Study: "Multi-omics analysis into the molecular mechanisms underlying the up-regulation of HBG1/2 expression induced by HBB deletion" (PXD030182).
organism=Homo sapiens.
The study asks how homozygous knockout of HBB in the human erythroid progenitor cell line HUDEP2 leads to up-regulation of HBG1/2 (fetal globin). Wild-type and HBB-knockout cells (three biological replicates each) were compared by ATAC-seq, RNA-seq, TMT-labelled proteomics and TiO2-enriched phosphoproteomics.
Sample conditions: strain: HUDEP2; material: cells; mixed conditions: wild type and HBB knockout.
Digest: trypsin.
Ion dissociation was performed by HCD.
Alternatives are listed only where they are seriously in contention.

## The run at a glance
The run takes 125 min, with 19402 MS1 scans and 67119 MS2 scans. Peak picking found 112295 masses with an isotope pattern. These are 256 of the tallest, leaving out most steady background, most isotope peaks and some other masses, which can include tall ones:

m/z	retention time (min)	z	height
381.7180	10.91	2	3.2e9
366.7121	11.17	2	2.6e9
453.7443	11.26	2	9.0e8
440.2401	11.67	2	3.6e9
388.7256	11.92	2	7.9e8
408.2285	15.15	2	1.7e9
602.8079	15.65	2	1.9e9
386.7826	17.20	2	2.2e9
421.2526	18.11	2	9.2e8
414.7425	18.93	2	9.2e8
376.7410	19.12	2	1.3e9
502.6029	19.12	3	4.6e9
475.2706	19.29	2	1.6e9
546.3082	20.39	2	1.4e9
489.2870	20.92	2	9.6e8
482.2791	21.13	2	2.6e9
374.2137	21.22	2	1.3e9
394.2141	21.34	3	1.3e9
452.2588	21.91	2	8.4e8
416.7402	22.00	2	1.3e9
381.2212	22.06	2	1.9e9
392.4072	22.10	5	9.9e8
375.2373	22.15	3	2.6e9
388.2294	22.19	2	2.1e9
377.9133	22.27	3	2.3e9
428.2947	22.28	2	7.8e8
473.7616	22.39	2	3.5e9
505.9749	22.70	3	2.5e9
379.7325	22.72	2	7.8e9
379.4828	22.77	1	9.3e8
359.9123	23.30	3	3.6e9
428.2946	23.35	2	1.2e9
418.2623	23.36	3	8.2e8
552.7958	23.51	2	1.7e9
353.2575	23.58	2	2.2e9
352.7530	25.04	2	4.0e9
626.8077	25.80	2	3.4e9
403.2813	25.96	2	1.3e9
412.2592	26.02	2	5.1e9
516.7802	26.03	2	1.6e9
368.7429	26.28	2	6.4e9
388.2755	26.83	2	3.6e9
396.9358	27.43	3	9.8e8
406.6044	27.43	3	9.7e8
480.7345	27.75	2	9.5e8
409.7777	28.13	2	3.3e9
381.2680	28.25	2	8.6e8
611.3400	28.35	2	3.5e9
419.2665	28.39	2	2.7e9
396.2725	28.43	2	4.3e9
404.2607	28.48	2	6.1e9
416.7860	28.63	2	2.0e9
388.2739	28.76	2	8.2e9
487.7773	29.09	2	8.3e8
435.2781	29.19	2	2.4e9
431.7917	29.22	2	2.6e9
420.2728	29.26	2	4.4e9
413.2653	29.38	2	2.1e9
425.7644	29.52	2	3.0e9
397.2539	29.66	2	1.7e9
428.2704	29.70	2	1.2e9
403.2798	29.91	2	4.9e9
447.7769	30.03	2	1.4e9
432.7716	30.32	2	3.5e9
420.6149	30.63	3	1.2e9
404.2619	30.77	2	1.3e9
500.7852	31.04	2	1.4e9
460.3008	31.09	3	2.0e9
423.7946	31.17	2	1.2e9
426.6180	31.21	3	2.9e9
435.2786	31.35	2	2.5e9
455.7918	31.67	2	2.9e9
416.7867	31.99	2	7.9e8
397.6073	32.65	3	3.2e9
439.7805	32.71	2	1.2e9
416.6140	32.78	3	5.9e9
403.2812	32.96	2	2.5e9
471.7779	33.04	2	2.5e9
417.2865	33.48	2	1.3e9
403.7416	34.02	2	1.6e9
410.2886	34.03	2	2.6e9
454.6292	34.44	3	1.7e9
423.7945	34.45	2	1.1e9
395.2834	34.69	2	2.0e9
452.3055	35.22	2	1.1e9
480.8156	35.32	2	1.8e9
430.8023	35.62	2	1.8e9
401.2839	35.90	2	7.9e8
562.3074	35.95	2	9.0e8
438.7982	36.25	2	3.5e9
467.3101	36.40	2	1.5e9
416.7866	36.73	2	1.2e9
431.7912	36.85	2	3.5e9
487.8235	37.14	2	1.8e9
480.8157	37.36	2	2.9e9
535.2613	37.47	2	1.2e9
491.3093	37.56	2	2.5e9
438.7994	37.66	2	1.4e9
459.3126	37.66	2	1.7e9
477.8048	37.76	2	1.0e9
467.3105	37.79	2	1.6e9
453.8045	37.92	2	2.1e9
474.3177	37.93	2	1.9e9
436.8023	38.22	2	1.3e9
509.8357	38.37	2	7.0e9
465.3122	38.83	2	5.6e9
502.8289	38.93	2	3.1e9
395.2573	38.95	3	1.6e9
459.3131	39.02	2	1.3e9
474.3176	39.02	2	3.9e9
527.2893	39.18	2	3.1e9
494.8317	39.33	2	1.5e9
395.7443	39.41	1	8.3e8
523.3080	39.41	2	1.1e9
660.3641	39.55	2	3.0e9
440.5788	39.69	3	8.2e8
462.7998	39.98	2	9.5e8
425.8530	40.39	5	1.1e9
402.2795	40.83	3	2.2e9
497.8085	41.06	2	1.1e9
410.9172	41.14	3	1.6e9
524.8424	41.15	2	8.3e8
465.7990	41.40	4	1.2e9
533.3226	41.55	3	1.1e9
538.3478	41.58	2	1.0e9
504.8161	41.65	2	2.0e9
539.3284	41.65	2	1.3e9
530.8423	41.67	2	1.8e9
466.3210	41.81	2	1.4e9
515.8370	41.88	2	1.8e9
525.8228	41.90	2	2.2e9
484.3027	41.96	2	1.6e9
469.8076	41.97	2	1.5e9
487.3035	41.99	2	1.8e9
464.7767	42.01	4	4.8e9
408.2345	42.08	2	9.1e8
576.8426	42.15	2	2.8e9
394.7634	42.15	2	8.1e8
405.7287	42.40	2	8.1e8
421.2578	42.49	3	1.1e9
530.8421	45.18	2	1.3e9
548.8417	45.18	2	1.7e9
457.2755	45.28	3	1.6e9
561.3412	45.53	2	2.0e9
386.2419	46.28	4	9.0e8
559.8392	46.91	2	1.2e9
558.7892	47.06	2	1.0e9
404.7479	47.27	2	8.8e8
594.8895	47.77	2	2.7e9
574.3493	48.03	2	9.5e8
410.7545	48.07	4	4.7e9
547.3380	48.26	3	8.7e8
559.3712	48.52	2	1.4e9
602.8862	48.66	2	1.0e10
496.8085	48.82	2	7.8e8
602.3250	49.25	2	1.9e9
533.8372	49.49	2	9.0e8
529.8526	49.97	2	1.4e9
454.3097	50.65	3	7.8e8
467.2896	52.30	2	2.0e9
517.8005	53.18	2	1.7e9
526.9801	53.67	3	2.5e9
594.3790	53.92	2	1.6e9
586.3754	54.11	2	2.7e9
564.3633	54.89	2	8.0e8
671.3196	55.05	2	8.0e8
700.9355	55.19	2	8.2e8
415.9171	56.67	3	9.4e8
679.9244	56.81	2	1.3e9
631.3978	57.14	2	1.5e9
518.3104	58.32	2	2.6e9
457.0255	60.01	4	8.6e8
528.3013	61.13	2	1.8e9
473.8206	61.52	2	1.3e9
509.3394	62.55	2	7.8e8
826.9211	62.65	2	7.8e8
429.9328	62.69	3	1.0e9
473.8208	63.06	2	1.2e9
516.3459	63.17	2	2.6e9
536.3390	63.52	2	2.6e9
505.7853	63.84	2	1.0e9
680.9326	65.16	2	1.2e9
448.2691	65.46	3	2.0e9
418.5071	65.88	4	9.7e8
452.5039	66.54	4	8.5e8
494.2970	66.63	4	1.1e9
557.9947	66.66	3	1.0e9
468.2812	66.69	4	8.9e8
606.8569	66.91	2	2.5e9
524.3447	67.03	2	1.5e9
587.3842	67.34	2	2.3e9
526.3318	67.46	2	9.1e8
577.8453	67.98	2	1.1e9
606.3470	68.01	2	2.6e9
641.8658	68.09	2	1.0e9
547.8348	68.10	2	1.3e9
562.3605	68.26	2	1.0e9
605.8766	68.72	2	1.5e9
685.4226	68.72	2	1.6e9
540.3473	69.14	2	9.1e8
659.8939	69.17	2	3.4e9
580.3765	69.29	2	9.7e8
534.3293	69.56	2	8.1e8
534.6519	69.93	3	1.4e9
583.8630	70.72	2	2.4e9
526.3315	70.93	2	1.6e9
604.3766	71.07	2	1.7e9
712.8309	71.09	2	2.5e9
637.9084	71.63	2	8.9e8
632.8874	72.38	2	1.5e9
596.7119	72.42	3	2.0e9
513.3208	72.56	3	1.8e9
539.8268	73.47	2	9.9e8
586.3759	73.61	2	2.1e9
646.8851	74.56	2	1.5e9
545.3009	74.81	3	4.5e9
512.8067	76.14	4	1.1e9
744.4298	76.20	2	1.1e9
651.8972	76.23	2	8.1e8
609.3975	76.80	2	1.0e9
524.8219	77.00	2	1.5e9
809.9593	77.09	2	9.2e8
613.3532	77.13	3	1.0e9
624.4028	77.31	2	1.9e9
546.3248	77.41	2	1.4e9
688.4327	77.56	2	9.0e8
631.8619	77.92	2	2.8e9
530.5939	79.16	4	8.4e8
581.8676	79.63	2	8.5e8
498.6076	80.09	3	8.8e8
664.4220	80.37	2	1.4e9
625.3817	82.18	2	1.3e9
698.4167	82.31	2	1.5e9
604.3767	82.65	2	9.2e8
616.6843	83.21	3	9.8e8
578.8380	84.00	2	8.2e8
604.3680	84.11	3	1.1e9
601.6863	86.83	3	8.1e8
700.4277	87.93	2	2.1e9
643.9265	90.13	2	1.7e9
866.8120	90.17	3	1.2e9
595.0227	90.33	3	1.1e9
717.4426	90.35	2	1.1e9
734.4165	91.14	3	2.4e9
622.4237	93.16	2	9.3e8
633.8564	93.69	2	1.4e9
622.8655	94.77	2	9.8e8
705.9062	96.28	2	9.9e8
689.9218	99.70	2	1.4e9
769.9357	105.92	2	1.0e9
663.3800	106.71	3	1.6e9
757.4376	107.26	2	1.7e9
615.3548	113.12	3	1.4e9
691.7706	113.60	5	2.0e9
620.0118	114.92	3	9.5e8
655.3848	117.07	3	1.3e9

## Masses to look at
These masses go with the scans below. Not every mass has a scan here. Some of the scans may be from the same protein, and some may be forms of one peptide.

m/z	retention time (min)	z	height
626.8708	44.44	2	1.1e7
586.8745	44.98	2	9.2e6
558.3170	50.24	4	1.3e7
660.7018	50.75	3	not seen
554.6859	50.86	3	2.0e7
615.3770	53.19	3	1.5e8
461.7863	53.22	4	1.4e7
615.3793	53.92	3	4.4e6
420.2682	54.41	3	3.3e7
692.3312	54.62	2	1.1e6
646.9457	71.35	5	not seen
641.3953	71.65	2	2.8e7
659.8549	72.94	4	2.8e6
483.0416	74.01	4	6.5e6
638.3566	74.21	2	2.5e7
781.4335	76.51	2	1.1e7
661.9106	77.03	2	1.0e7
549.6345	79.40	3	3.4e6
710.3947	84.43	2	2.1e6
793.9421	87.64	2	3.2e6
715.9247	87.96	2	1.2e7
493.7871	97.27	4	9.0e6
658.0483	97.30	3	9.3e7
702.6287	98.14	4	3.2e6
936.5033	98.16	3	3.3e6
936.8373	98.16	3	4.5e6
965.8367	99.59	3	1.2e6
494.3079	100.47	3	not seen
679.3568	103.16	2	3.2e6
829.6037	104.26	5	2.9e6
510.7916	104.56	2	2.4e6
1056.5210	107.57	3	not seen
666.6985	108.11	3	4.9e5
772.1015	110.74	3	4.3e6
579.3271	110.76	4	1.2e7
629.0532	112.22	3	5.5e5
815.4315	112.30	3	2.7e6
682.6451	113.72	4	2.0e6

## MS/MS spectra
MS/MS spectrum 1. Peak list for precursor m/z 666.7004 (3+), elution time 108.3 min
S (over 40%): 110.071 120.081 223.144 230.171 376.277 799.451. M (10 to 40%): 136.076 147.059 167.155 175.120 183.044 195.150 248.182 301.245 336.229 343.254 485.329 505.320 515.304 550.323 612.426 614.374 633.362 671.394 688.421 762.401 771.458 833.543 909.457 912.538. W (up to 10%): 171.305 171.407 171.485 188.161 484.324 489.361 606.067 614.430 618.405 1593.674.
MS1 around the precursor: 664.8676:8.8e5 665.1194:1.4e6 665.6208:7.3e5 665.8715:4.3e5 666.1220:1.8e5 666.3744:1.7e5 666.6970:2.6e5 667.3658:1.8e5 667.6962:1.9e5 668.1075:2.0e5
Leading candidate: [+229.1629]-VEGVGQLLFEM[+15.9949]C[+71.0371]K[+229.1629] 90%
Source protein: Small subunit processome component 20 homolog (UTP20, O75691)
Fragment matches:
120.081 F immonium
230.171 whole tag
301.245 a1
376.277 y1
515.304 b3
550.323 y2
614.374 b4
633.362 y3-CH4SO
671.394 b5
762.401 y11-NH3++
771.458 a6
799.451 b6
912.538 b7

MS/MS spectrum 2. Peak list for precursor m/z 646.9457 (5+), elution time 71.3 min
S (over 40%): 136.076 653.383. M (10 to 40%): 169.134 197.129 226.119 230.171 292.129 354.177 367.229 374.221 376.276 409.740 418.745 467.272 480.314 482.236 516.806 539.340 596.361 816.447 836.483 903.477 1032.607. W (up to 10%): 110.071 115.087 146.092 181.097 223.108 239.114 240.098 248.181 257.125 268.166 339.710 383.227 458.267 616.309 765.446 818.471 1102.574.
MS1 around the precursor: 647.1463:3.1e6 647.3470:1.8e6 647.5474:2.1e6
Leading candidate: (tmt)-HIPTSAPVYQQPQQQPVAQSYGGYK(tmt) 99%
Source protein: LIM and SH3 domain protein 1 (LASP1, Q14847)
Fragment matches:
110.071 H immonium
136.076 Y immonium
169.134 internal PV-CO
197.129 internal PV
226.119 internal QP
230.171 whole tag
257.125 internal QQ
268.166 internal APV
292.129 internal YQ
339.710 b4++
354.177 internal QQP
367.229 b1
374.221 b5-H2O++
376.276 y1
383.227 b5++
409.740 b6-H2O++
418.745 b6++
458.267 b7-H2O++
467.272 b7++
480.314 b2
482.236 internal QQPQ
516.806 b8++
539.340 y2
596.361 y3
616.309 internal PVYQQ
653.383 y4
765.446 b5
816.447 y5
818.471 b6-H2O
836.483 b6
903.477 y6
1032.607 b8
1102.574 y8

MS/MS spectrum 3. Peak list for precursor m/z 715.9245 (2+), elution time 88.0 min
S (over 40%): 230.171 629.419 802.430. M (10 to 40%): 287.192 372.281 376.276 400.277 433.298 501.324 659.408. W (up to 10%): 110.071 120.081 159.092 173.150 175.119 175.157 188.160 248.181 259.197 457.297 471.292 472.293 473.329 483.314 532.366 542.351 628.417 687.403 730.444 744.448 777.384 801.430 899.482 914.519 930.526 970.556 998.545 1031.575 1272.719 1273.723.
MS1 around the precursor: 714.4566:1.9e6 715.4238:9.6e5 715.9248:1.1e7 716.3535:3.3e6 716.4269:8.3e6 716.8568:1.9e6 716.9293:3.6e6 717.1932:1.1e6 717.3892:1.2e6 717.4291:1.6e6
Leading candidate: (tmt)-GLTWDPVGK(tmt) 99%
Source protein: Protein HIRA (HIRA, P54198)
Fragment matches:
159.092 W immonium
230.171 whole tag
259.197 a1
287.192 b1
372.281 a2
376.276 y1
400.277 b2
433.298 y2
473.329 a3
483.314 b3-H2O
501.324 b3
532.366 y3
629.419 y4
659.408 a4
687.403 b4
744.448 y5
802.430 b5
899.482 b6
930.526 y6
970.556 a7
998.545 b7
1031.575 y7

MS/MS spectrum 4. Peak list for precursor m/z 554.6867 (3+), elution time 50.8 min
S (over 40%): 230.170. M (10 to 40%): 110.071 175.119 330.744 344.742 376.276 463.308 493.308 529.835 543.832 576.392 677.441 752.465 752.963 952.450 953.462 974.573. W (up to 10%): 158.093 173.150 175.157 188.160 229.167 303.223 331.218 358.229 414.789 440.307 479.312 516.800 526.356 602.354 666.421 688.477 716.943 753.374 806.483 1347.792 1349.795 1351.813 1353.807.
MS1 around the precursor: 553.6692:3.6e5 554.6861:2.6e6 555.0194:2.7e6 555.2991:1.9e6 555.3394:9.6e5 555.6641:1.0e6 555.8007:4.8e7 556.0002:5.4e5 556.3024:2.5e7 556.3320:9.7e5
Leading candidate: (tmt)-TK(tmt)PAETLSK(tmt) 99%
Source protein: Small subunit processome component 20 homolog (UTP20, O75691)
Fragment matches:
230.170 whole tag
303.223 a1
331.218 b1
344.742 b2++
376.276 y1
463.308 y2
493.308 b5++
526.356 internal K(tmt)PA
543.832 b6++
576.392 y3
666.421 y8++
677.441 y4
688.477 b2
806.483 y5
974.573 y7

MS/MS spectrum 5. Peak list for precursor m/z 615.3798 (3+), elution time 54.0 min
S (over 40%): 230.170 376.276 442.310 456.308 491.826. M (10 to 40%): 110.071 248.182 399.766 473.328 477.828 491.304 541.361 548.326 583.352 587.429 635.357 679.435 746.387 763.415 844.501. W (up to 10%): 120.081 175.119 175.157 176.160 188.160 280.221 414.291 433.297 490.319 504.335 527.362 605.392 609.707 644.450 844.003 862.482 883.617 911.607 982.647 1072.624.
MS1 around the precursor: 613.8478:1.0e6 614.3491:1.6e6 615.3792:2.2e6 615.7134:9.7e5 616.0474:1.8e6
Leading candidate: (tmt)-K(tmt)GPGLAVQSGDK(tmt) 99%
Source protein: RNA-binding protein 14 (RBM14, Q96PK6)
Fragment matches:
230.170 whole tag
376.276 y1
399.766 b4++
456.308 b5++
491.304 y2
491.826 b6++
541.361 b7++
548.326 y3
587.429 b1
605.392 b8++
609.707 precursor-NH3+++
635.357 y4
644.450 b2
746.387 y5-NH3
763.415 y5
862.482 y6
883.617 a5
911.607 b5
982.647 b6

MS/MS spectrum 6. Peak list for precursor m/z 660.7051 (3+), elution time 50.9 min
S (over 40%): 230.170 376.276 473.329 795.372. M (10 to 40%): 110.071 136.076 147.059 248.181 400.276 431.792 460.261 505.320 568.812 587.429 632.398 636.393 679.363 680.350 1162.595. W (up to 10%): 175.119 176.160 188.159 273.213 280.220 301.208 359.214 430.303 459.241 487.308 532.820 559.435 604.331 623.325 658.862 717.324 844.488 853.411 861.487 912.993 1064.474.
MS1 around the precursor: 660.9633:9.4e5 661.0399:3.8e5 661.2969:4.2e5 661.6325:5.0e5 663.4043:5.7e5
Leading candidate: [+229.1629]-K[+229.1629]PYC[+71.0371]N[+0.9840]AHYPK[+229.1629] 85%
Source protein: LIM and SH3 domain protein 1 (LASP1, Q14847) (or a close relative)
Fragment matches:
110.071 H immonium
136.076 Y immonium
230.170 whole tag
376.276 y1
473.329 y2
559.435 a1
568.812 b5++
587.429 b1
604.331 b6++
636.393 y3
844.488 y5

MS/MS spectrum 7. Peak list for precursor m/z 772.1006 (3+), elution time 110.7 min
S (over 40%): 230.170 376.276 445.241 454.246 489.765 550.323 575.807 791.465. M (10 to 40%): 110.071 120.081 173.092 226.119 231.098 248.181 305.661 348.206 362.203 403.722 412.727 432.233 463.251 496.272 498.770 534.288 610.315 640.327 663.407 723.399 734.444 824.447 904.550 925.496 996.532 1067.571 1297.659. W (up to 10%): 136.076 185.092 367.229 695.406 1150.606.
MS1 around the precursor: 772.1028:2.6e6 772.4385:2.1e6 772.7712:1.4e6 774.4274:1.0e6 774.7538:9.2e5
Leading candidate: [+229.1629]-HENITTAATEIIGAIC[+71.0371]K[+229.1629] 90%
Source protein: Small subunit processome component 20 homolog (UTP20, O75691)
Fragment matches:
110.071 H immonium
173.092 internal TA
230.170 whole tag
231.098 internal TE
305.661 b3++
362.203 b4++
367.229 b1
376.276 y1
403.722 b5-H2O++
412.727 b5++
454.246 b6-H2O++
463.251 b6++
489.765 b7-H2O++
496.272 b2
498.770 b7++
534.288 b8++
550.323 y2
575.807 b9-H2O++
610.315 b3
640.327 b10-H2O++
663.407 y3
695.406 y11++
723.399 b4
734.444 y4
791.465 y5
824.447 b5
904.550 y6
925.496 b6
996.532 b7
1067.571 b8
1150.606 b9-H2O
1297.659 b10

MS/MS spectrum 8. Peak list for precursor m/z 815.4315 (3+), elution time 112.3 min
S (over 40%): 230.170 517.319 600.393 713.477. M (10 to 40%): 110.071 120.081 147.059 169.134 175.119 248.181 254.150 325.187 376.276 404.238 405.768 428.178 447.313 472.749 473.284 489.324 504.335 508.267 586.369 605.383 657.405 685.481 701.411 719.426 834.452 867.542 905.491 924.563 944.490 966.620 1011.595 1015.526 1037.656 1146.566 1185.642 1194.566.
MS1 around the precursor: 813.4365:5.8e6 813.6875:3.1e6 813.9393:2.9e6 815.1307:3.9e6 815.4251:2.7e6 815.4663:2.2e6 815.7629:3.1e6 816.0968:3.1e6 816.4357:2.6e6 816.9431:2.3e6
Leading candidate: [+229.1629]-SSLPSQDAMLC[+71.0371]SGPLAIIQGR 90%
Source protein: Protein HIRA (HIRA, P54198)
Fragment matches:
175.119 y1
230.170 whole tag
404.238 b2
428.178 internal PSQD
473.284 y4
489.324 a3
517.319 b3
586.369 y5
657.405 y6
867.542 y8
924.563 y9
944.490 b7
1011.595 y10
1015.526 b8
1146.566 b9
1185.642 y11

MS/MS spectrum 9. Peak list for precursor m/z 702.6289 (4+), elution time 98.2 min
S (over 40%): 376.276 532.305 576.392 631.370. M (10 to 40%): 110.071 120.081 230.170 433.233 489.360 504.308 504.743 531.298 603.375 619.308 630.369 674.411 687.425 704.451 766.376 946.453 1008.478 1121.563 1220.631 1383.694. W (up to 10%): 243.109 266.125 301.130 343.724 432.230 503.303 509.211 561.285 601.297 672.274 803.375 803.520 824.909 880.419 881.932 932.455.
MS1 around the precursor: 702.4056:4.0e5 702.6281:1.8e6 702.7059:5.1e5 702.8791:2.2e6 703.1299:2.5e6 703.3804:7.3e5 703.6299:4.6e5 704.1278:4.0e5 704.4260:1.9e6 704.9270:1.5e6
Leading candidate: [+229.1629]-C[+71.0371]QSFNQLVYHQNEIVQSLK[+229.1629] 90%
Source protein: Small subunit processome component 20 homolog (UTP20, O75691)
Fragment matches:
110.071 H immonium
120.081 F immonium
230.170 whole tag
243.109 internal NQ
266.125 internal HQ
301.130 internal YH
343.724 y4-H2O++
376.276 y1
489.360 y2
509.211 internal HQNE
576.392 y3
601.297 b3-H2O
619.308 b3
687.425 y4-NH3
704.451 y4
766.376 b4
803.520 y5
824.909 b11++
880.419 b5
881.932 b12++
946.453 b13++
1008.478 b6
1121.563 b7
1220.631 b8
1383.694 b9

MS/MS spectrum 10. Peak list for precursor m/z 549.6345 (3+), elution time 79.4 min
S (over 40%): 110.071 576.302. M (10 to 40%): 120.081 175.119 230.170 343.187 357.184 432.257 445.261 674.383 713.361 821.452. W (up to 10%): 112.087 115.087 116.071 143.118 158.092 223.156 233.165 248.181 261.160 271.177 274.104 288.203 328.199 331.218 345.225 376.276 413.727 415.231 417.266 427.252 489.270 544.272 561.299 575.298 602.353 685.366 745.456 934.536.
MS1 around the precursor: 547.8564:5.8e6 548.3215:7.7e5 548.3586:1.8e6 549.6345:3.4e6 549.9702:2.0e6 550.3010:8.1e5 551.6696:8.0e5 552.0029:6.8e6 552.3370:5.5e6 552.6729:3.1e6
Leading candidate: (tmt)-TNMHIFIESGLR 99%
Source protein: Small subunit processome component 20 homolog (UTP20, O75691)
Fragment matches:
110.071 H immonium
112.087 R-NH3 immonium
120.081 F immonium
158.092 y1-NH3
175.119 y1
230.170 whole tag
233.165 internal IF-CO
261.160 internal IF
271.177 y2-NH3
274.104 internal ESG
288.203 y2
328.199 y3-NH3
331.218 b1
345.225 y3
357.184 b4++
413.727 b5++
415.231 y4-NH3
417.266 a2
427.252 b2-H2O
432.257 y4
445.261 b2
544.272 y5-NH3
561.299 y5
576.302 b3
674.383 y6
685.366 a4
713.361 b4
821.452 y7
934.536 y8

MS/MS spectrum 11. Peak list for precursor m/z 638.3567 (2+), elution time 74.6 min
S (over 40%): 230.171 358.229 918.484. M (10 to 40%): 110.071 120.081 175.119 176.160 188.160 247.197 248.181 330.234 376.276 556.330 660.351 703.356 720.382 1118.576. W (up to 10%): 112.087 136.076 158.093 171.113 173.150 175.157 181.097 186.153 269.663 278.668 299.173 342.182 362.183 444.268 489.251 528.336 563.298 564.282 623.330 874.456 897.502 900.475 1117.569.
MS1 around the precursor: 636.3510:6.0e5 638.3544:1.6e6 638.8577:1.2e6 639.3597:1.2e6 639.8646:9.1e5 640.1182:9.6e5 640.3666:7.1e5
Leading candidate: (tmt)-QPTPPFFGR 99%
Source protein: RNA-binding protein 14 (RBM14, Q96PK6)
Fragment matches:
112.087 R-NH3 immonium
120.081 F immonium
158.093 y1-NH3
175.119 y1
230.171 whole tag
330.234 a1
342.182 internal PPF
358.229 b1
362.183 y3-NH3
489.251 internal PPFF
528.336 a3
556.330 b3
623.330 y5
703.356 y6-NH3
720.382 y6
897.502 b6
900.475 y8-H2O
918.484 y8

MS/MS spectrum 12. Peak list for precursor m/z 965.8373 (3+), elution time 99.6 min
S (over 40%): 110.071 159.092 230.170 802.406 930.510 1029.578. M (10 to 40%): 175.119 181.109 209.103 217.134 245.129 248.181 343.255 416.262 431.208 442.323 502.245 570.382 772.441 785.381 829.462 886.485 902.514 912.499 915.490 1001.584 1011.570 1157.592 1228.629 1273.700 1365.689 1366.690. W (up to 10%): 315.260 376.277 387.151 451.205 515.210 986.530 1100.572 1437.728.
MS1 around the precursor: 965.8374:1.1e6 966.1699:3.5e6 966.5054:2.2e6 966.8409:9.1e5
Leading candidate: (tmt)-LVQSDGTVPFWAHAGNAIPSSDQIR 99%
Source protein: Protein ERGIC-53 (LMAN1, P49257)
Fragment matches:
110.071 H immonium
159.092 W immonium
175.119 y1
181.109 internal AH-CO
209.103 internal AH
217.134 internal PF-CO
230.170 whole tag
245.129 internal PF
315.260 a1
343.255 b1
387.151 internal PSSD
416.262 y3
431.208 internal PFW
442.323 b2
502.245 internal PFWA
515.210 internal PSSDQ
570.382 b3
772.441 b5
785.381 y7-NH3
802.406 y7
829.462 b6
902.514 a7
912.499 b7-H2O
915.490 y8
930.510 b7
986.530 y9
1001.584 a8
1011.570 b8-H2O
1029.578 b8
1100.572 y10
1157.592 y11
1228.629 y12
1273.700 b10
1365.689 y13
1366.690 y13 isotope

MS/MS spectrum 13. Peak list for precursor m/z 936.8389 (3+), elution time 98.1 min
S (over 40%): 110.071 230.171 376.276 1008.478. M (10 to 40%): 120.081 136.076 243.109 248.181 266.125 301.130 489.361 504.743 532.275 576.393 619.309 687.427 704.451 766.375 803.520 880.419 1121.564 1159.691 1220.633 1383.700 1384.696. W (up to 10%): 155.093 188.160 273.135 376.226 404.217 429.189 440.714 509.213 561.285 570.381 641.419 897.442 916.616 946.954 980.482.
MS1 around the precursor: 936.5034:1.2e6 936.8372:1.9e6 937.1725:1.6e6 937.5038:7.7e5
Leading candidate: [+229.1629]-C[+71.0371]QSFNQLVYHQNEIVQSLK[+229.1629] as its M+1 isotope 90%
Source protein: Small subunit processome component 20 homolog (UTP20, O75691)
Fragment matches:
110.071 H immonium
120.081 F immonium
136.076 Y immonium
230.171 whole tag
243.109 internal NQ
266.125 internal HQ
273.135 internal YH-CO
301.130 internal YH
376.226 a1
376.276 y1
404.217 b1
429.189 internal YHQ
489.361 y2
509.213 internal HQNE
532.275 b2
576.393 y3
619.309 b3
687.427 y4-NH3
704.451 y4
766.375 b4
803.520 y5
880.419 b5
980.482 a6
1008.478 b6
1121.564 b7
1159.691 y8
1220.633 b8
1383.700 b9
1384.696 b9 isotope

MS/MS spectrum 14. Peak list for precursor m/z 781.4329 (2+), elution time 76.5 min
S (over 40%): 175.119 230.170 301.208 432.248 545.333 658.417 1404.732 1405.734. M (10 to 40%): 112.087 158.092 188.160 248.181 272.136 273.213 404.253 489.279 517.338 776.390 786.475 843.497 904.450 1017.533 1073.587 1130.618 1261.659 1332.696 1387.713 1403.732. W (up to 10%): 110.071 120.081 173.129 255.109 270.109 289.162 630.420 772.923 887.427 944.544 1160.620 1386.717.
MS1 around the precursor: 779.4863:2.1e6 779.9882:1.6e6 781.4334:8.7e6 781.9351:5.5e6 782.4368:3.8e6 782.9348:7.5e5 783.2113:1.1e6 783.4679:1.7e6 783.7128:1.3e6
Leading candidate: (tmt)-AMLLQGTESLNR 99%
Source protein: Vesicle transport through interaction with t-SNAREs homolog 1B (VTI1B, Q9UEU0)
Fragment matches:
112.087 R-NH3 immonium
158.092 y1-NH3
175.119 y1
230.170 whole tag
272.136 y2-NH3
273.213 a1
289.162 y2
301.208 b1
404.253 a2
432.248 b2
489.279 y4
517.338 a3
545.333 b3
630.420 a4
658.417 b4
772.923 precursor-NH3++
776.390 y7
786.475 b5
843.497 b6
887.427 y8-NH3
904.450 y8
944.544 b7
1017.533 y9
1073.587 b8
1130.618 y10
1160.620 b9
1261.659 y11

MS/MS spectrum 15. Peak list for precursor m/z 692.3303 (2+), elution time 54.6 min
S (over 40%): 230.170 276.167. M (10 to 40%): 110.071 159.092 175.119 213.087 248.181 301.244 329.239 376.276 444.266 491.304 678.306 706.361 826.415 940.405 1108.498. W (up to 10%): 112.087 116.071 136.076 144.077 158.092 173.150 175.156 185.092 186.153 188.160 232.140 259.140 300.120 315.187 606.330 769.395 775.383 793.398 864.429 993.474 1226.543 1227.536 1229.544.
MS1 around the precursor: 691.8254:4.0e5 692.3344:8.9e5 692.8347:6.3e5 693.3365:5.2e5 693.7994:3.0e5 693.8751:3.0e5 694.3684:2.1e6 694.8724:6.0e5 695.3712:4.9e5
Leading candidate: (tmt)-VDFDSAEDTR 90%
Source protein: DENN domain-containing protein 4C (DENND4C, Q5VZ89)
Fragment matches:
112.087 R-NH3 immonium
158.092 y1-NH3
175.119 y1
230.170 whole tag
259.140 y2-NH3
276.167 y2
301.244 a1
329.239 b1
444.266 b2
678.306 y6
706.361 b4
775.383 b5-H2O
793.398 b5
864.429 b6
940.405 y8
993.474 b7
1108.498 b8

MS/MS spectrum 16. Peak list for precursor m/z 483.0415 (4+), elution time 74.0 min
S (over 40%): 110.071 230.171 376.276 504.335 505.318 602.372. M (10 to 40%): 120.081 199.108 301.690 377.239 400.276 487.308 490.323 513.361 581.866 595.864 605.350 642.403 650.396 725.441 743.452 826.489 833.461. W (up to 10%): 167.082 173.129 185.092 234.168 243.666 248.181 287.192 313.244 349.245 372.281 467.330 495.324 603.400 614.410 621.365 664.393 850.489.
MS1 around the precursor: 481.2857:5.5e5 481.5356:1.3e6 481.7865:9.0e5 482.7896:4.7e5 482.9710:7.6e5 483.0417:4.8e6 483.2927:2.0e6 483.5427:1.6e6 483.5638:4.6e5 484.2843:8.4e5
Leading candidate: (tmt)-FLDLDK(tmt)HPEK(tmt) 99%
Source protein: Small subunit processome component 20 homolog (UTP20, O75691)
Fragment matches:
110.071 H immonium
120.081 F immonium
230.171 whole tag
301.690 y3++
349.245 a1
376.276 y1
377.239 b1
467.330 internal K(tmt)H-CO
487.308 y2-H2O
490.323 b2
495.324 internal K(tmt)H
505.318 y2
595.864 b6++
602.372 y3
605.350 b3
664.393 b7++
833.461 b5

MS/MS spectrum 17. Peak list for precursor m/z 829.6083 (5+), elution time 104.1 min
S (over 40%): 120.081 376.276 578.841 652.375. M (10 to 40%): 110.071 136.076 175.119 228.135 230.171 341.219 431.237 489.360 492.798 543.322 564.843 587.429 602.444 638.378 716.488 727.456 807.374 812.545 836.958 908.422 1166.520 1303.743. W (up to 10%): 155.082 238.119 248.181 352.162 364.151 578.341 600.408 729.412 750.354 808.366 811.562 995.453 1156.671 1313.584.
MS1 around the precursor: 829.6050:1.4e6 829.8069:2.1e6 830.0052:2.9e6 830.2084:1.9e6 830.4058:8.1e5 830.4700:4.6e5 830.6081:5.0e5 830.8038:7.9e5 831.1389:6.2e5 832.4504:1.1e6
Leading candidate: (tmt)-K(tmt)PGAGDTAFPGTGGFSATFDYQQAFGNSTGGFDGQAR 90%
Source protein: RNA-binding protein 14 (RBM14, Q96PK6)
Fragment matches:
120.081 F immonium
136.076 Y immonium
155.082 internal PG
175.119 y1
230.171 whole tag
364.151 internal TFD
431.237 y4
492.798 b6++
543.322 b7++
578.841 b8++
587.429 b1
652.375 b9++
729.412 b11++
750.354 y7
807.374 y8
812.545 b4
836.958 b14++
908.422 y9
995.453 y10
1156.671 b8
1166.520 y12
1303.743 b9
1313.584 y13

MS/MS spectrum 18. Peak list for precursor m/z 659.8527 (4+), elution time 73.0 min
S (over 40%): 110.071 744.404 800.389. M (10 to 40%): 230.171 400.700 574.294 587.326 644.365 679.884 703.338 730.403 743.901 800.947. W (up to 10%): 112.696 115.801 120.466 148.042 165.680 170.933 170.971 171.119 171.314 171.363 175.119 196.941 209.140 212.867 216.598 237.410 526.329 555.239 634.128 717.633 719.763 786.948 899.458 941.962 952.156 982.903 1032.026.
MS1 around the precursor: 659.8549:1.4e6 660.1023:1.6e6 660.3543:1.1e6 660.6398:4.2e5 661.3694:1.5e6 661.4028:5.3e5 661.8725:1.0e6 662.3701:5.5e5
Leading candidate: (tmt)-DELIK(tmt)DDAEIHVPEEQAAR 99%
Source protein: DENN domain-containing protein 4C (DENND4C, Q5VZ89)
Fragment matches:
110.071 H immonium
175.119 y1
230.171 whole tag
400.700 y7++
555.239 internal PEEQA
574.294 y5
587.326 b3
644.365 b7++
679.884 b8++
703.338 y6
744.404 b9++
800.389 y7
800.947 b10++
899.458 y8

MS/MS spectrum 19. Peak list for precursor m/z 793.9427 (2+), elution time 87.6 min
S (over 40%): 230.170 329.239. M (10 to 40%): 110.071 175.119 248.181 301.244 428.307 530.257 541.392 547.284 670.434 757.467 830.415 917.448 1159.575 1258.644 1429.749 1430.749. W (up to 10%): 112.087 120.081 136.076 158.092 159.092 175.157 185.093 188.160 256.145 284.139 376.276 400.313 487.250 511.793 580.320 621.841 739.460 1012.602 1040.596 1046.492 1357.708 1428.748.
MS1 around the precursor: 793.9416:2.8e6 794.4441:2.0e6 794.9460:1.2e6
Leading candidate: (tmt)-VVLESPWPSSTR 99%
Source protein: DENN domain-containing protein 4C (DENND4C, Q5VZ89)
Fragment matches:
112.087 R-NH3 immonium
158.092 y1-NH3
159.092 W immonium
175.119 y1
185.093 internal SP
230.170 whole tag
256.145 internal PW-CO
284.139 internal PW
301.244 a1
329.239 b1
400.313 a2
428.307 b2
530.257 y5-NH3
541.392 b3
547.284 y5
670.434 b4
739.460 b5-H2O
757.467 b5
830.415 y7
917.448 y8
1012.602 a7
1040.596 b7
1046.492 y9
1159.575 y10
1258.644 y11

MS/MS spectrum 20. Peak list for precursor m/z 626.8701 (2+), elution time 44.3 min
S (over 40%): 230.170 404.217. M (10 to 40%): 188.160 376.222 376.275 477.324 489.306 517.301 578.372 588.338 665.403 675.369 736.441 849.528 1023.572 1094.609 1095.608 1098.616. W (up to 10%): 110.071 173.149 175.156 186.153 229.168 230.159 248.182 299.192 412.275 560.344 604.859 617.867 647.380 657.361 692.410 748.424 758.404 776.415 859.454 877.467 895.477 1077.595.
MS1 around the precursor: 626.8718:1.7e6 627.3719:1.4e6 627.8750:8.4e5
Leading candidate: [+229.1629]-C[+71.0371]LASTTK[+229.1629] 90%
Source protein: Small subunit processome component 20 homolog (UTP20, O75691)
Fragment matches:
230.170 whole tag
376.222 a1
376.275 y1
404.217 b1
477.324 y2
489.306 a2
517.301 b2
560.344 a3
578.372 y3
588.338 b3
617.867 precursor-H2O++
657.361 b4-H2O
665.403 y4
675.369 b4
736.441 y5
748.424 a5
758.404 b5-H2O
776.415 b5
849.528 y6
859.454 b6-H2O
877.467 b6

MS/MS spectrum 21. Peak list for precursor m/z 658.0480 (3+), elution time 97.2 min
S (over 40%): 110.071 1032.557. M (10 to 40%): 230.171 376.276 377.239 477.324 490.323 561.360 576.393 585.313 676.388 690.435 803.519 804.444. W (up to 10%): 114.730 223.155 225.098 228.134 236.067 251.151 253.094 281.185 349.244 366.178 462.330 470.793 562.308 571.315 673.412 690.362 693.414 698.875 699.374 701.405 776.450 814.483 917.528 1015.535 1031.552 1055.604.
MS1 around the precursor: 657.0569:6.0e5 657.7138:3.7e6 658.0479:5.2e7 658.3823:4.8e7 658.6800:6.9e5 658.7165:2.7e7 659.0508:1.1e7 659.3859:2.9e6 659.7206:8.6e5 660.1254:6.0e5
Leading candidate: (tmt)-FIADQLDHLNVTK(tmt) 99%
Source protein: Large ribosomal subunit protein mL63 (MRPL57, Q9BQC6)
Fragment matches:
110.071 H immonium
223.155 internal HL-CO
225.098 internal DH-CO
228.134 internal LN
230.171 whole tag
251.151 internal HL
253.094 internal DH
349.244 a1
366.178 internal LDH
376.276 y1
377.239 b1
462.330 a2
470.793 y6++
477.324 y2
490.323 b2
561.360 b3
576.393 y3
585.313 b8++
673.412 y4-NH3
676.388 b4
690.362 b10-NH3++
690.435 y4
698.875 b10++
699.374 b10++ isotope
776.450 a5
803.519 y5
804.444 b5
917.528 b6
1015.535 b7-NH3
1032.557 b7
1055.604 y7

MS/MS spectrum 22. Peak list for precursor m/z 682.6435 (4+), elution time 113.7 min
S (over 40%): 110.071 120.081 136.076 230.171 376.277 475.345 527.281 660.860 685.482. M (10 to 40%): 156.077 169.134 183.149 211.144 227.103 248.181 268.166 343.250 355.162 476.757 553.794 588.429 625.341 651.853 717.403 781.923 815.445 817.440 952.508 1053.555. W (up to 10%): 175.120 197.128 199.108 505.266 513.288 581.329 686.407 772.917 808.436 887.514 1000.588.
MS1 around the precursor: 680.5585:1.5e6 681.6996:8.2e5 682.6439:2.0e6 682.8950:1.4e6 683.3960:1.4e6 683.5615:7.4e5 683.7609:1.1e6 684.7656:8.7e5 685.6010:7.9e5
Leading candidate: (tmt)-QISQEHTPVALEAYFVPLVK(tmt) 98%
Source protein: Serine/threonine-protein phosphatase 2A 65 kDa regulatory subunit A beta isoform (PPP2R1B, P30154)
Fragment matches:
110.071 H immonium
120.081 F immonium
136.076 Y immonium
169.134 internal PV-CO
183.149 internal PL-CO
197.128 internal PV
199.108 internal TP
211.144 internal PL
230.171 whole tag
268.166 internal PVA
376.277 y1
475.345 y2
476.757 b6++
527.281 b7++
581.329 internal PVALEA
588.429 y3
625.341 b9++
651.853 b10-H2O++
660.860 b10++
685.482 y4
686.407 b4
717.403 b11++
772.917 b12-H2O++
781.923 b12++
808.436 b13-H2O++
815.445 b5
817.440 b13++
952.508 b6
1053.555 b7

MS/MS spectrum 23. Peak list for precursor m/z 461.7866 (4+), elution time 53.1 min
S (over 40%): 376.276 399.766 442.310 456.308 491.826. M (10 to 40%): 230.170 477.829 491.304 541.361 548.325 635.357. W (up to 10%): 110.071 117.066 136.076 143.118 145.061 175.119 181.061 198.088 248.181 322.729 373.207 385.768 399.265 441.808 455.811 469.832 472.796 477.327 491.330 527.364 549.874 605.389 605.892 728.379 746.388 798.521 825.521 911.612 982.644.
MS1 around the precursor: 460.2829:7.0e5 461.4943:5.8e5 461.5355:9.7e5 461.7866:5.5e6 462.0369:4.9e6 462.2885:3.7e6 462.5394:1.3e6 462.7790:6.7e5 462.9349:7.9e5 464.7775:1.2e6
Same neutral mass as scan 5, in a different charge state. The peaks in common include that scan's b6, b6++, b7++, b8++, y1, y2, y3 and y4.
Leading candidate: (tmt)-K(tmt)GPGLAVQSGDK(tmt) 99%
Source protein: RNA-binding protein 14 (RBM14, Q96PK6)
Fragment matches:
117.066 internal SG-CO
145.061 internal SG
230.170 whole tag
322.729 b2++
373.207 y5-H2O++
376.276 y1
399.766 b4++
456.308 b5++
491.304 y2
491.826 b6++
541.361 b7++
548.325 y3
605.389 b8++
605.892 b8++ isotope
635.357 y4
746.388 y5-NH3
798.521 b4
911.612 b5
982.644 b6

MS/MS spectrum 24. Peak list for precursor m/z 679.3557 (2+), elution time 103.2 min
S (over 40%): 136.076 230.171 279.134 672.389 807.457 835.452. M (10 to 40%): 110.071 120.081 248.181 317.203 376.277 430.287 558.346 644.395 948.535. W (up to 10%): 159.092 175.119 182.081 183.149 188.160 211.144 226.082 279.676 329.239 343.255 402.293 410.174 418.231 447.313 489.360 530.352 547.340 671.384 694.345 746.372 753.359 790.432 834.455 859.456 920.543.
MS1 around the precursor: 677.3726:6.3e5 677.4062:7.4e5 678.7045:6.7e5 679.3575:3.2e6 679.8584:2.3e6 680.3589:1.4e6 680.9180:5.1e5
Leading candidate: (tmt)-SLQNYIMPY 99%
Source protein: Small subunit processome component 20 homolog (UTP20, O75691)
Fragment matches:
136.076 Y immonium
182.081 y1
230.171 whole tag
279.134 y2
317.203 b1
402.293 a2
410.174 y3
430.287 b2
530.352 a3
558.346 b3
644.395 a4
672.389 b4
807.457 a5
835.452 b5
920.543 a6
948.535 b6

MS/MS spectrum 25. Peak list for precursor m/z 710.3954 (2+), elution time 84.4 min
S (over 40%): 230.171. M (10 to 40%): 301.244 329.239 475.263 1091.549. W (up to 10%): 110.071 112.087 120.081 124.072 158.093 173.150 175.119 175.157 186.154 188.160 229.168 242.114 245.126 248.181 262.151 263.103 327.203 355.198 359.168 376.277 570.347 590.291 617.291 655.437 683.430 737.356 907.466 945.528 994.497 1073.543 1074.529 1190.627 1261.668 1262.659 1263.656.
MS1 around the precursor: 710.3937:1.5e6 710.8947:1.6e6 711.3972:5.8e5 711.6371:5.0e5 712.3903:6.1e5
Leading candidate: (tmt)-VPSGIFDVNSR 99%
Source protein: DENN domain-containing protein 4C (DENND4C, Q5VZ89)
Fragment matches:
112.087 R-NH3 immonium
120.081 F immonium
158.093 y1-NH3
175.119 y1
230.171 whole tag
242.114 internal PSG
245.126 y2-NH3
262.151 y2
263.103 internal FD
301.244 a1
329.239 b1
355.198 internal PSGI
359.168 y3-NH3
475.263 y4
570.347 b4
590.291 y5
617.291 internal PSGIFD
655.437 a5
683.430 b5
737.356 y6
907.466 y8
945.528 b7
994.497 y9
1073.543 y10-H2O
1074.529 y10-NH3
1091.549 y10

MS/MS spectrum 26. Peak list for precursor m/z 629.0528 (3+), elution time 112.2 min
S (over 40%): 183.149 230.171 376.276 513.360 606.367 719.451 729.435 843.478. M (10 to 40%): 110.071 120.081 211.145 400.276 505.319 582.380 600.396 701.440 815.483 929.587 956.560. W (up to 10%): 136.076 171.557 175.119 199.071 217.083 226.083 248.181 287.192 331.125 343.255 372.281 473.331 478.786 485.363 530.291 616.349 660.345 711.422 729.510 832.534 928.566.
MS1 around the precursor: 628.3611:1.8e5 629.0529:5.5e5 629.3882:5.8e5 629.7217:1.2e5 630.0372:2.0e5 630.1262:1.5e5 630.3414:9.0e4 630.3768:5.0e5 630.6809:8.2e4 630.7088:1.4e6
Leading candidate: (tmt)-GLISENLPLLTEK(tmt) 99%
Source protein: Small subunit processome component 20 homolog (UTP20, O75691)
Fragment matches:
183.149 internal LP-CO
199.071 internal SE-H2O
211.145 internal LP
217.083 internal SE
230.171 whole tag
287.192 b1
331.125 internal SEN
372.281 a2
376.276 y1
400.276 b2
485.363 a3
505.319 y2
513.360 b3
582.380 b4-H2O
600.396 b4
606.367 y3
701.440 y4-H2O
711.422 b5-H2O
719.451 y4
729.435 b5
815.483 a6
832.534 y5
843.478 b6
928.566 a7
929.587 y6
956.560 b7

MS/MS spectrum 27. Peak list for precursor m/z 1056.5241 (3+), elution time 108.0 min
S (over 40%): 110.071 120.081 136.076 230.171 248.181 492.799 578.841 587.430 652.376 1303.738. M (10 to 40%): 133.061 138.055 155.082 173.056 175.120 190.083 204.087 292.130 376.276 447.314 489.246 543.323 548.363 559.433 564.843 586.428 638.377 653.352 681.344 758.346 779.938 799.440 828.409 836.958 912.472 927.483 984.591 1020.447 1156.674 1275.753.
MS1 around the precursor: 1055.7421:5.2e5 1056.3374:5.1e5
Against scan 17, this peptide measures about 976.45 Da lighter. Recurring here: that scan's b1, b6++, b7++, b8, b8++, b9, b9++ and b14++.
Leading candidate: (tmt)-K(tmt)PGAGDTAFPGTGGFSATFDYQQAFGN 90%
Source protein: RNA-binding protein 14 (RBM14, Q96PK6)
Fragment matches:
120.081 F immonium
133.061 y1
136.076 Y immonium
155.082 internal PG
173.056 y2-NH3
190.083 y2
230.171 whole tag
292.130 internal YQ
492.799 b6++
543.323 b7++
559.433 a1
578.841 b8++
587.430 b1
652.376 b9++
779.938 b12++
799.440 b13-H2O++
836.958 b14++
984.591 b6
1156.674 b8
1275.753 a9
1303.738 b9

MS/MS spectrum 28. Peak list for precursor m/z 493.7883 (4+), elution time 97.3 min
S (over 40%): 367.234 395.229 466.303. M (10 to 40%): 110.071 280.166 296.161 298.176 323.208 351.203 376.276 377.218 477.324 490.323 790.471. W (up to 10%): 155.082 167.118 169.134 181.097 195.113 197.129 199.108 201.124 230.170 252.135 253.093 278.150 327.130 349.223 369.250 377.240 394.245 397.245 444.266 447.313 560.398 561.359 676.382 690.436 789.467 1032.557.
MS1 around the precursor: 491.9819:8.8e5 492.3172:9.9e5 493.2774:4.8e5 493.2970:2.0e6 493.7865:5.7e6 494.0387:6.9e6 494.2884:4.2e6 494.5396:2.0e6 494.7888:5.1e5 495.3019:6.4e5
The same neutral mass as scan 21, at another charge and at about the same time. The peaks in common include scan 21's b1, b2, b3, b4, b7, y1, y2 and y4.
Leading candidate: (tmt)-FIADQLDHLNVTK(tmt) 99%
Source protein: Large ribosomal subunit protein mL63 (MRPL57, Q9BQC6)
Fragment matches:
110.071 H immonium
230.170 whole tag
376.276 y1
377.240 b1
477.324 y2
490.323 b2
561.359 b3
676.382 b4
690.436 y4
1032.557 b7

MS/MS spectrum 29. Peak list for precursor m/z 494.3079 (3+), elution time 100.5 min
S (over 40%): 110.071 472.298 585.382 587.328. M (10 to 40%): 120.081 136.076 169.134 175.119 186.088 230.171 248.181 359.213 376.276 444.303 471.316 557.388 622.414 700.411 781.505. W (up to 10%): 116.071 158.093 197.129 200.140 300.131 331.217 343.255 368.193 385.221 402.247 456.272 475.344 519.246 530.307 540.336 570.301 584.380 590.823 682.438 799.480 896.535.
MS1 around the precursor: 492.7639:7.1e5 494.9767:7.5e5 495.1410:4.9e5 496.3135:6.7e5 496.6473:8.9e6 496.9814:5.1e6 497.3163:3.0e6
Leading candidate: (tmt)-ELLPVIGQNLR 99%
Source protein: Protein HIRA (HIRA, P54198)
Fragment matches:
158.093 y1-NH3
169.134 internal PV-CO
175.119 y1
186.088 internal GQ
197.129 internal PV
230.171 whole tag
300.131 internal GQN
331.217 a1
359.213 b1
385.221 y3-NH3
402.247 y3
444.303 a2
472.298 b2
530.307 y4
557.388 a3
570.301 y5-NH3
585.382 b3
587.328 y5
682.438 b4
700.411 y6
781.505 b5
799.480 y7
896.535 y8

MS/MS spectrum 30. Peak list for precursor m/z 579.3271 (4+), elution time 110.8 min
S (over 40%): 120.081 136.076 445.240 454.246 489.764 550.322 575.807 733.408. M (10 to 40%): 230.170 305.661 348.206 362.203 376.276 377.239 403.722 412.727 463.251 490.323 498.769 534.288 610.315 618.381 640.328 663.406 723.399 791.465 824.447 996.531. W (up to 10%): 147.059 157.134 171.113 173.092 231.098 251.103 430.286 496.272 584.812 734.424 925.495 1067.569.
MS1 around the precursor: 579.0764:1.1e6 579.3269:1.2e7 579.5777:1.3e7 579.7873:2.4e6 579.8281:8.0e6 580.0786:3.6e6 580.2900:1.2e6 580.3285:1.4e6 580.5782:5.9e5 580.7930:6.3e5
Same neutral mass as scan 7, in a different charge state and at about the same time. Shared peaks include scan 7's b7, b7++, b8, b8++, y1, y2, y3 and y5.
Leading candidate: [+229.1629]-HENITTAATEIIGAIC[+71.0371]K[+229.1629] 90%
Source protein: Small subunit processome component 20 homolog (UTP20, O75691)
Fragment matches:
171.113 internal IG
173.092 internal TA
230.170 whole tag
231.098 internal TE
305.661 b3++
362.203 b4++
376.276 y1
403.722 b5-H2O++
412.727 b5++
454.246 b6-H2O++
463.251 b6++
489.764 b7-H2O++
496.272 b2
498.769 b7++
534.288 b8++
550.322 y2
575.807 b9-H2O++
584.812 b9++
610.315 b3
640.328 b10-H2O++
663.406 y3
723.399 b4
791.465 y5
824.447 b5
925.495 b6
996.531 b7
1067.569 b8

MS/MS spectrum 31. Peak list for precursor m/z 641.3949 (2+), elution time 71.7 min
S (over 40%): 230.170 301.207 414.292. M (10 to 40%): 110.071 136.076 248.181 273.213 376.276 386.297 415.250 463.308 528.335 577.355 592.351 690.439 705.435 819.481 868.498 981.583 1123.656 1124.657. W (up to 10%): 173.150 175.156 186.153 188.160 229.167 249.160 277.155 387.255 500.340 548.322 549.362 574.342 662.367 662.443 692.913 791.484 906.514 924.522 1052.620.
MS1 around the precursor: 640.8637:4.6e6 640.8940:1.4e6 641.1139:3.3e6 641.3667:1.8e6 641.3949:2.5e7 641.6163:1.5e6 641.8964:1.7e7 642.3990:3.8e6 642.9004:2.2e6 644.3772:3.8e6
Leading candidate: (tmt)-ALYLESK(tmt) 90% / (tmt)-AIYLESK(tmt) 5%
The sequence fits with Ile and with Leu.
Source protein: Small subunit processome component 20 homolog (UTP20, O75691) (or a close relative)
Fragment matches (first sequence):
136.076 Y immonium
230.170 whole tag
249.160 internal LY-CO
273.213 a1
277.155 internal LY
301.207 b1
376.276 y1
386.297 a2
414.292 b2
463.308 y2
549.362 a3
574.342 y3-H2O
577.355 b3
592.351 y3
662.443 a4
690.439 b4
705.435 y4
791.484 a5
819.481 b5
868.498 y5
906.514 b6
981.583 y6

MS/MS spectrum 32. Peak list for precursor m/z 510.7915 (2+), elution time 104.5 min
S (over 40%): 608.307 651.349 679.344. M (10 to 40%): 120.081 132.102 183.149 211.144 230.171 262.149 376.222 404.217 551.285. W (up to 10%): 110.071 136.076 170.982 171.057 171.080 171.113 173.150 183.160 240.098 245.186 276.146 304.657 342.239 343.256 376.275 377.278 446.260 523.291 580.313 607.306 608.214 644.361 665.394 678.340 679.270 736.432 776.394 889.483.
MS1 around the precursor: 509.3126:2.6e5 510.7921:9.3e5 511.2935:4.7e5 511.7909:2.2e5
Leading candidate: [+229.1629]-C[+71.0371]FGAPLI 90%
Source protein: DENN domain-containing protein 4C (DENND4C, Q5VZ89)
Fragment matches:
120.081 F immonium
132.102 y1
183.149 internal PL-CO
211.144 internal PL
230.171 whole tag
245.186 y2
342.239 y3
376.222 a1
404.217 b1
523.291 a2
551.285 b2
580.313 a3
608.307 b3
651.349 a4
679.344 b4
776.394 b5
889.483 b6

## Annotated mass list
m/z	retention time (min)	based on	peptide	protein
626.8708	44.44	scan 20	[+229.1629]-C[+71.0371]LASTTK[+229.1629]	UTP20
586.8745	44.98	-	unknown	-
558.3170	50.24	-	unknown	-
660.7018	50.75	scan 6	[+229.1629]-K[+229.1629]PYC[+71.0371]N[+0.9840]AHYPK[+229.1629]	LASP1 (or a close relative)
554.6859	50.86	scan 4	(tmt)-TK(tmt)PAETLSK(tmt)	UTP20
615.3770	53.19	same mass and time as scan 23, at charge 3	(tmt)-K(tmt)GPGLAVQSGDK(tmt)	RBM14
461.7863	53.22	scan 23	(tmt)-K(tmt)GPGLAVQSGDK(tmt)	RBM14
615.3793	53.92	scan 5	(tmt)-K(tmt)GPGLAVQSGDK(tmt)	RBM14
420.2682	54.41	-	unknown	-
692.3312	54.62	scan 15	(tmt)-VDFDSAEDTR	DENND4C
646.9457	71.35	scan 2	(tmt)-HIPTSAPVYQQPQQQPVAQSYGGYK(tmt)	LASP1
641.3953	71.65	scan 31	(tmt)-ALYLESK(tmt)	UTP20 (or a close relative)
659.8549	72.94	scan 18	(tmt)-DELIK(tmt)DDAEIHVPEEQAAR	DENND4C
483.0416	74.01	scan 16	(tmt)-FLDLDK(tmt)HPEK(tmt)	UTP20
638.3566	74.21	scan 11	(tmt)-QPTPPFFGR	RBM14
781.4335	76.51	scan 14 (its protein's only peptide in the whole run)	(tmt)-AMLLQGTESLNR	VTI1B (rests on one peptide)
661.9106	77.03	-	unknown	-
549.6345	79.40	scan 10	(tmt)-TNMHIFIESGLR	UTP20
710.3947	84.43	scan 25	(tmt)-VPSGIFDVNSR	DENND4C
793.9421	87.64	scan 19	(tmt)-VVLESPWPSSTR	DENND4C
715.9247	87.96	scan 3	(tmt)-GLTWDPVGK(tmt)	HIRA
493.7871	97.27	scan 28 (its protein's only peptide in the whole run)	(tmt)-FIADQLDHLNVTK(tmt)	MRPL57 (rests on one peptide)
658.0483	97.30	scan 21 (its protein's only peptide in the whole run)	(tmt)-FIADQLDHLNVTK(tmt)	MRPL57 (rests on one peptide)
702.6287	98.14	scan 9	[+229.1629]-C[+71.0371]QSFNQLVYHQNEIVQSLK[+229.1629]	UTP20
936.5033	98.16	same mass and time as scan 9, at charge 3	[+229.1629]-C[+71.0371]QSFNQLVYHQNEIVQSLK[+229.1629]	UTP20
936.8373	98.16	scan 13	[+229.1629]-C[+71.0371]QSFNQLVYHQNEIVQSLK[+229.1629] as its M+1 isotope	UTP20
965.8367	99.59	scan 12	(tmt)-LVQSDGTVPFWAHAGNAIPSSDQIR	LMAN1
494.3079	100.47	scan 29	(tmt)-ELLPVIGQNLR	HIRA
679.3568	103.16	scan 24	(tmt)-SLQNYIMPY	UTP20
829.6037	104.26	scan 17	(tmt)-K(tmt)PGAGDTAFPGTGGFSATFDYQQAFGNSTGGFDGQAR	RBM14
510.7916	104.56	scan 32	[+229.1629]-C[+71.0371]FGAPLI	DENND4C
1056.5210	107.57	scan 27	(tmt)-K(tmt)PGAGDTAFPGTGGFSATFDYQQAFGN	RBM14
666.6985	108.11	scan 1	[+229.1629]-VEGVGQLLFEM[+15.9949]C[+71.0371]K[+229.1629]	UTP20
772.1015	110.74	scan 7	[+229.1629]-HENITTAATEIIGAIC[+71.0371]K[+229.1629]	UTP20
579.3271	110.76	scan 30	[+229.1629]-HENITTAATEIIGAIC[+71.0371]K[+229.1629]	UTP20
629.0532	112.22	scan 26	(tmt)-GLISENLPLLTEK(tmt)	UTP20
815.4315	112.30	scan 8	[+229.1629]-SSLPSQDAMLC[+71.0371]SGPLAIIQGR	HIRA
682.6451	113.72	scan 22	(tmt)-QISQEHTPVALEAYFVPLVK(tmt)	PPP2R1B

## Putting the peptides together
- Scans 1, 4, 7, 9, 10, 13, 16, 20, 24, 26, 30 and 31: 10 peptides of Small subunit processome component 20 homolog (UTP20, O75691). These scans cover residues 75-93, 211-233, 930-936, 1608-1616, 1629-1645, 1794-1800, 2028-2040, 2078-2089 and 2455-2463 of its 2785 residues. 1 of the peptides could also come from a close relative.
- Scans 2 and 6: 2 peptides of LIM and SH3 domain protein 1 (LASP1, Q14847). These scans cover residues 50-59 and 163-187 of its 261 residues. 1 of the peptides could also come from a close relative.
- Scans 3, 8 and 29: 3 peptides of Protein HIRA (HIRA, P54198). These scans cover residues 179-187, 872-892 and 989-999 of its 1017 residues.
- Scans 5, 11, 17, 23 and 27: 4 peptides of RNA-binding protein 14 (RBM14, Q96PK6). These scans cover residues 153-164 and 167-212 of its 669 residues.
- Scans 15, 18, 19, 25 and 32: 5 peptides of DENN domain-containing protein 4C (DENND4C, Q5VZ89). These scans cover residues 664-673, 864-875, 923-941, 987-997 and 1903-1909 of its 1909 residues.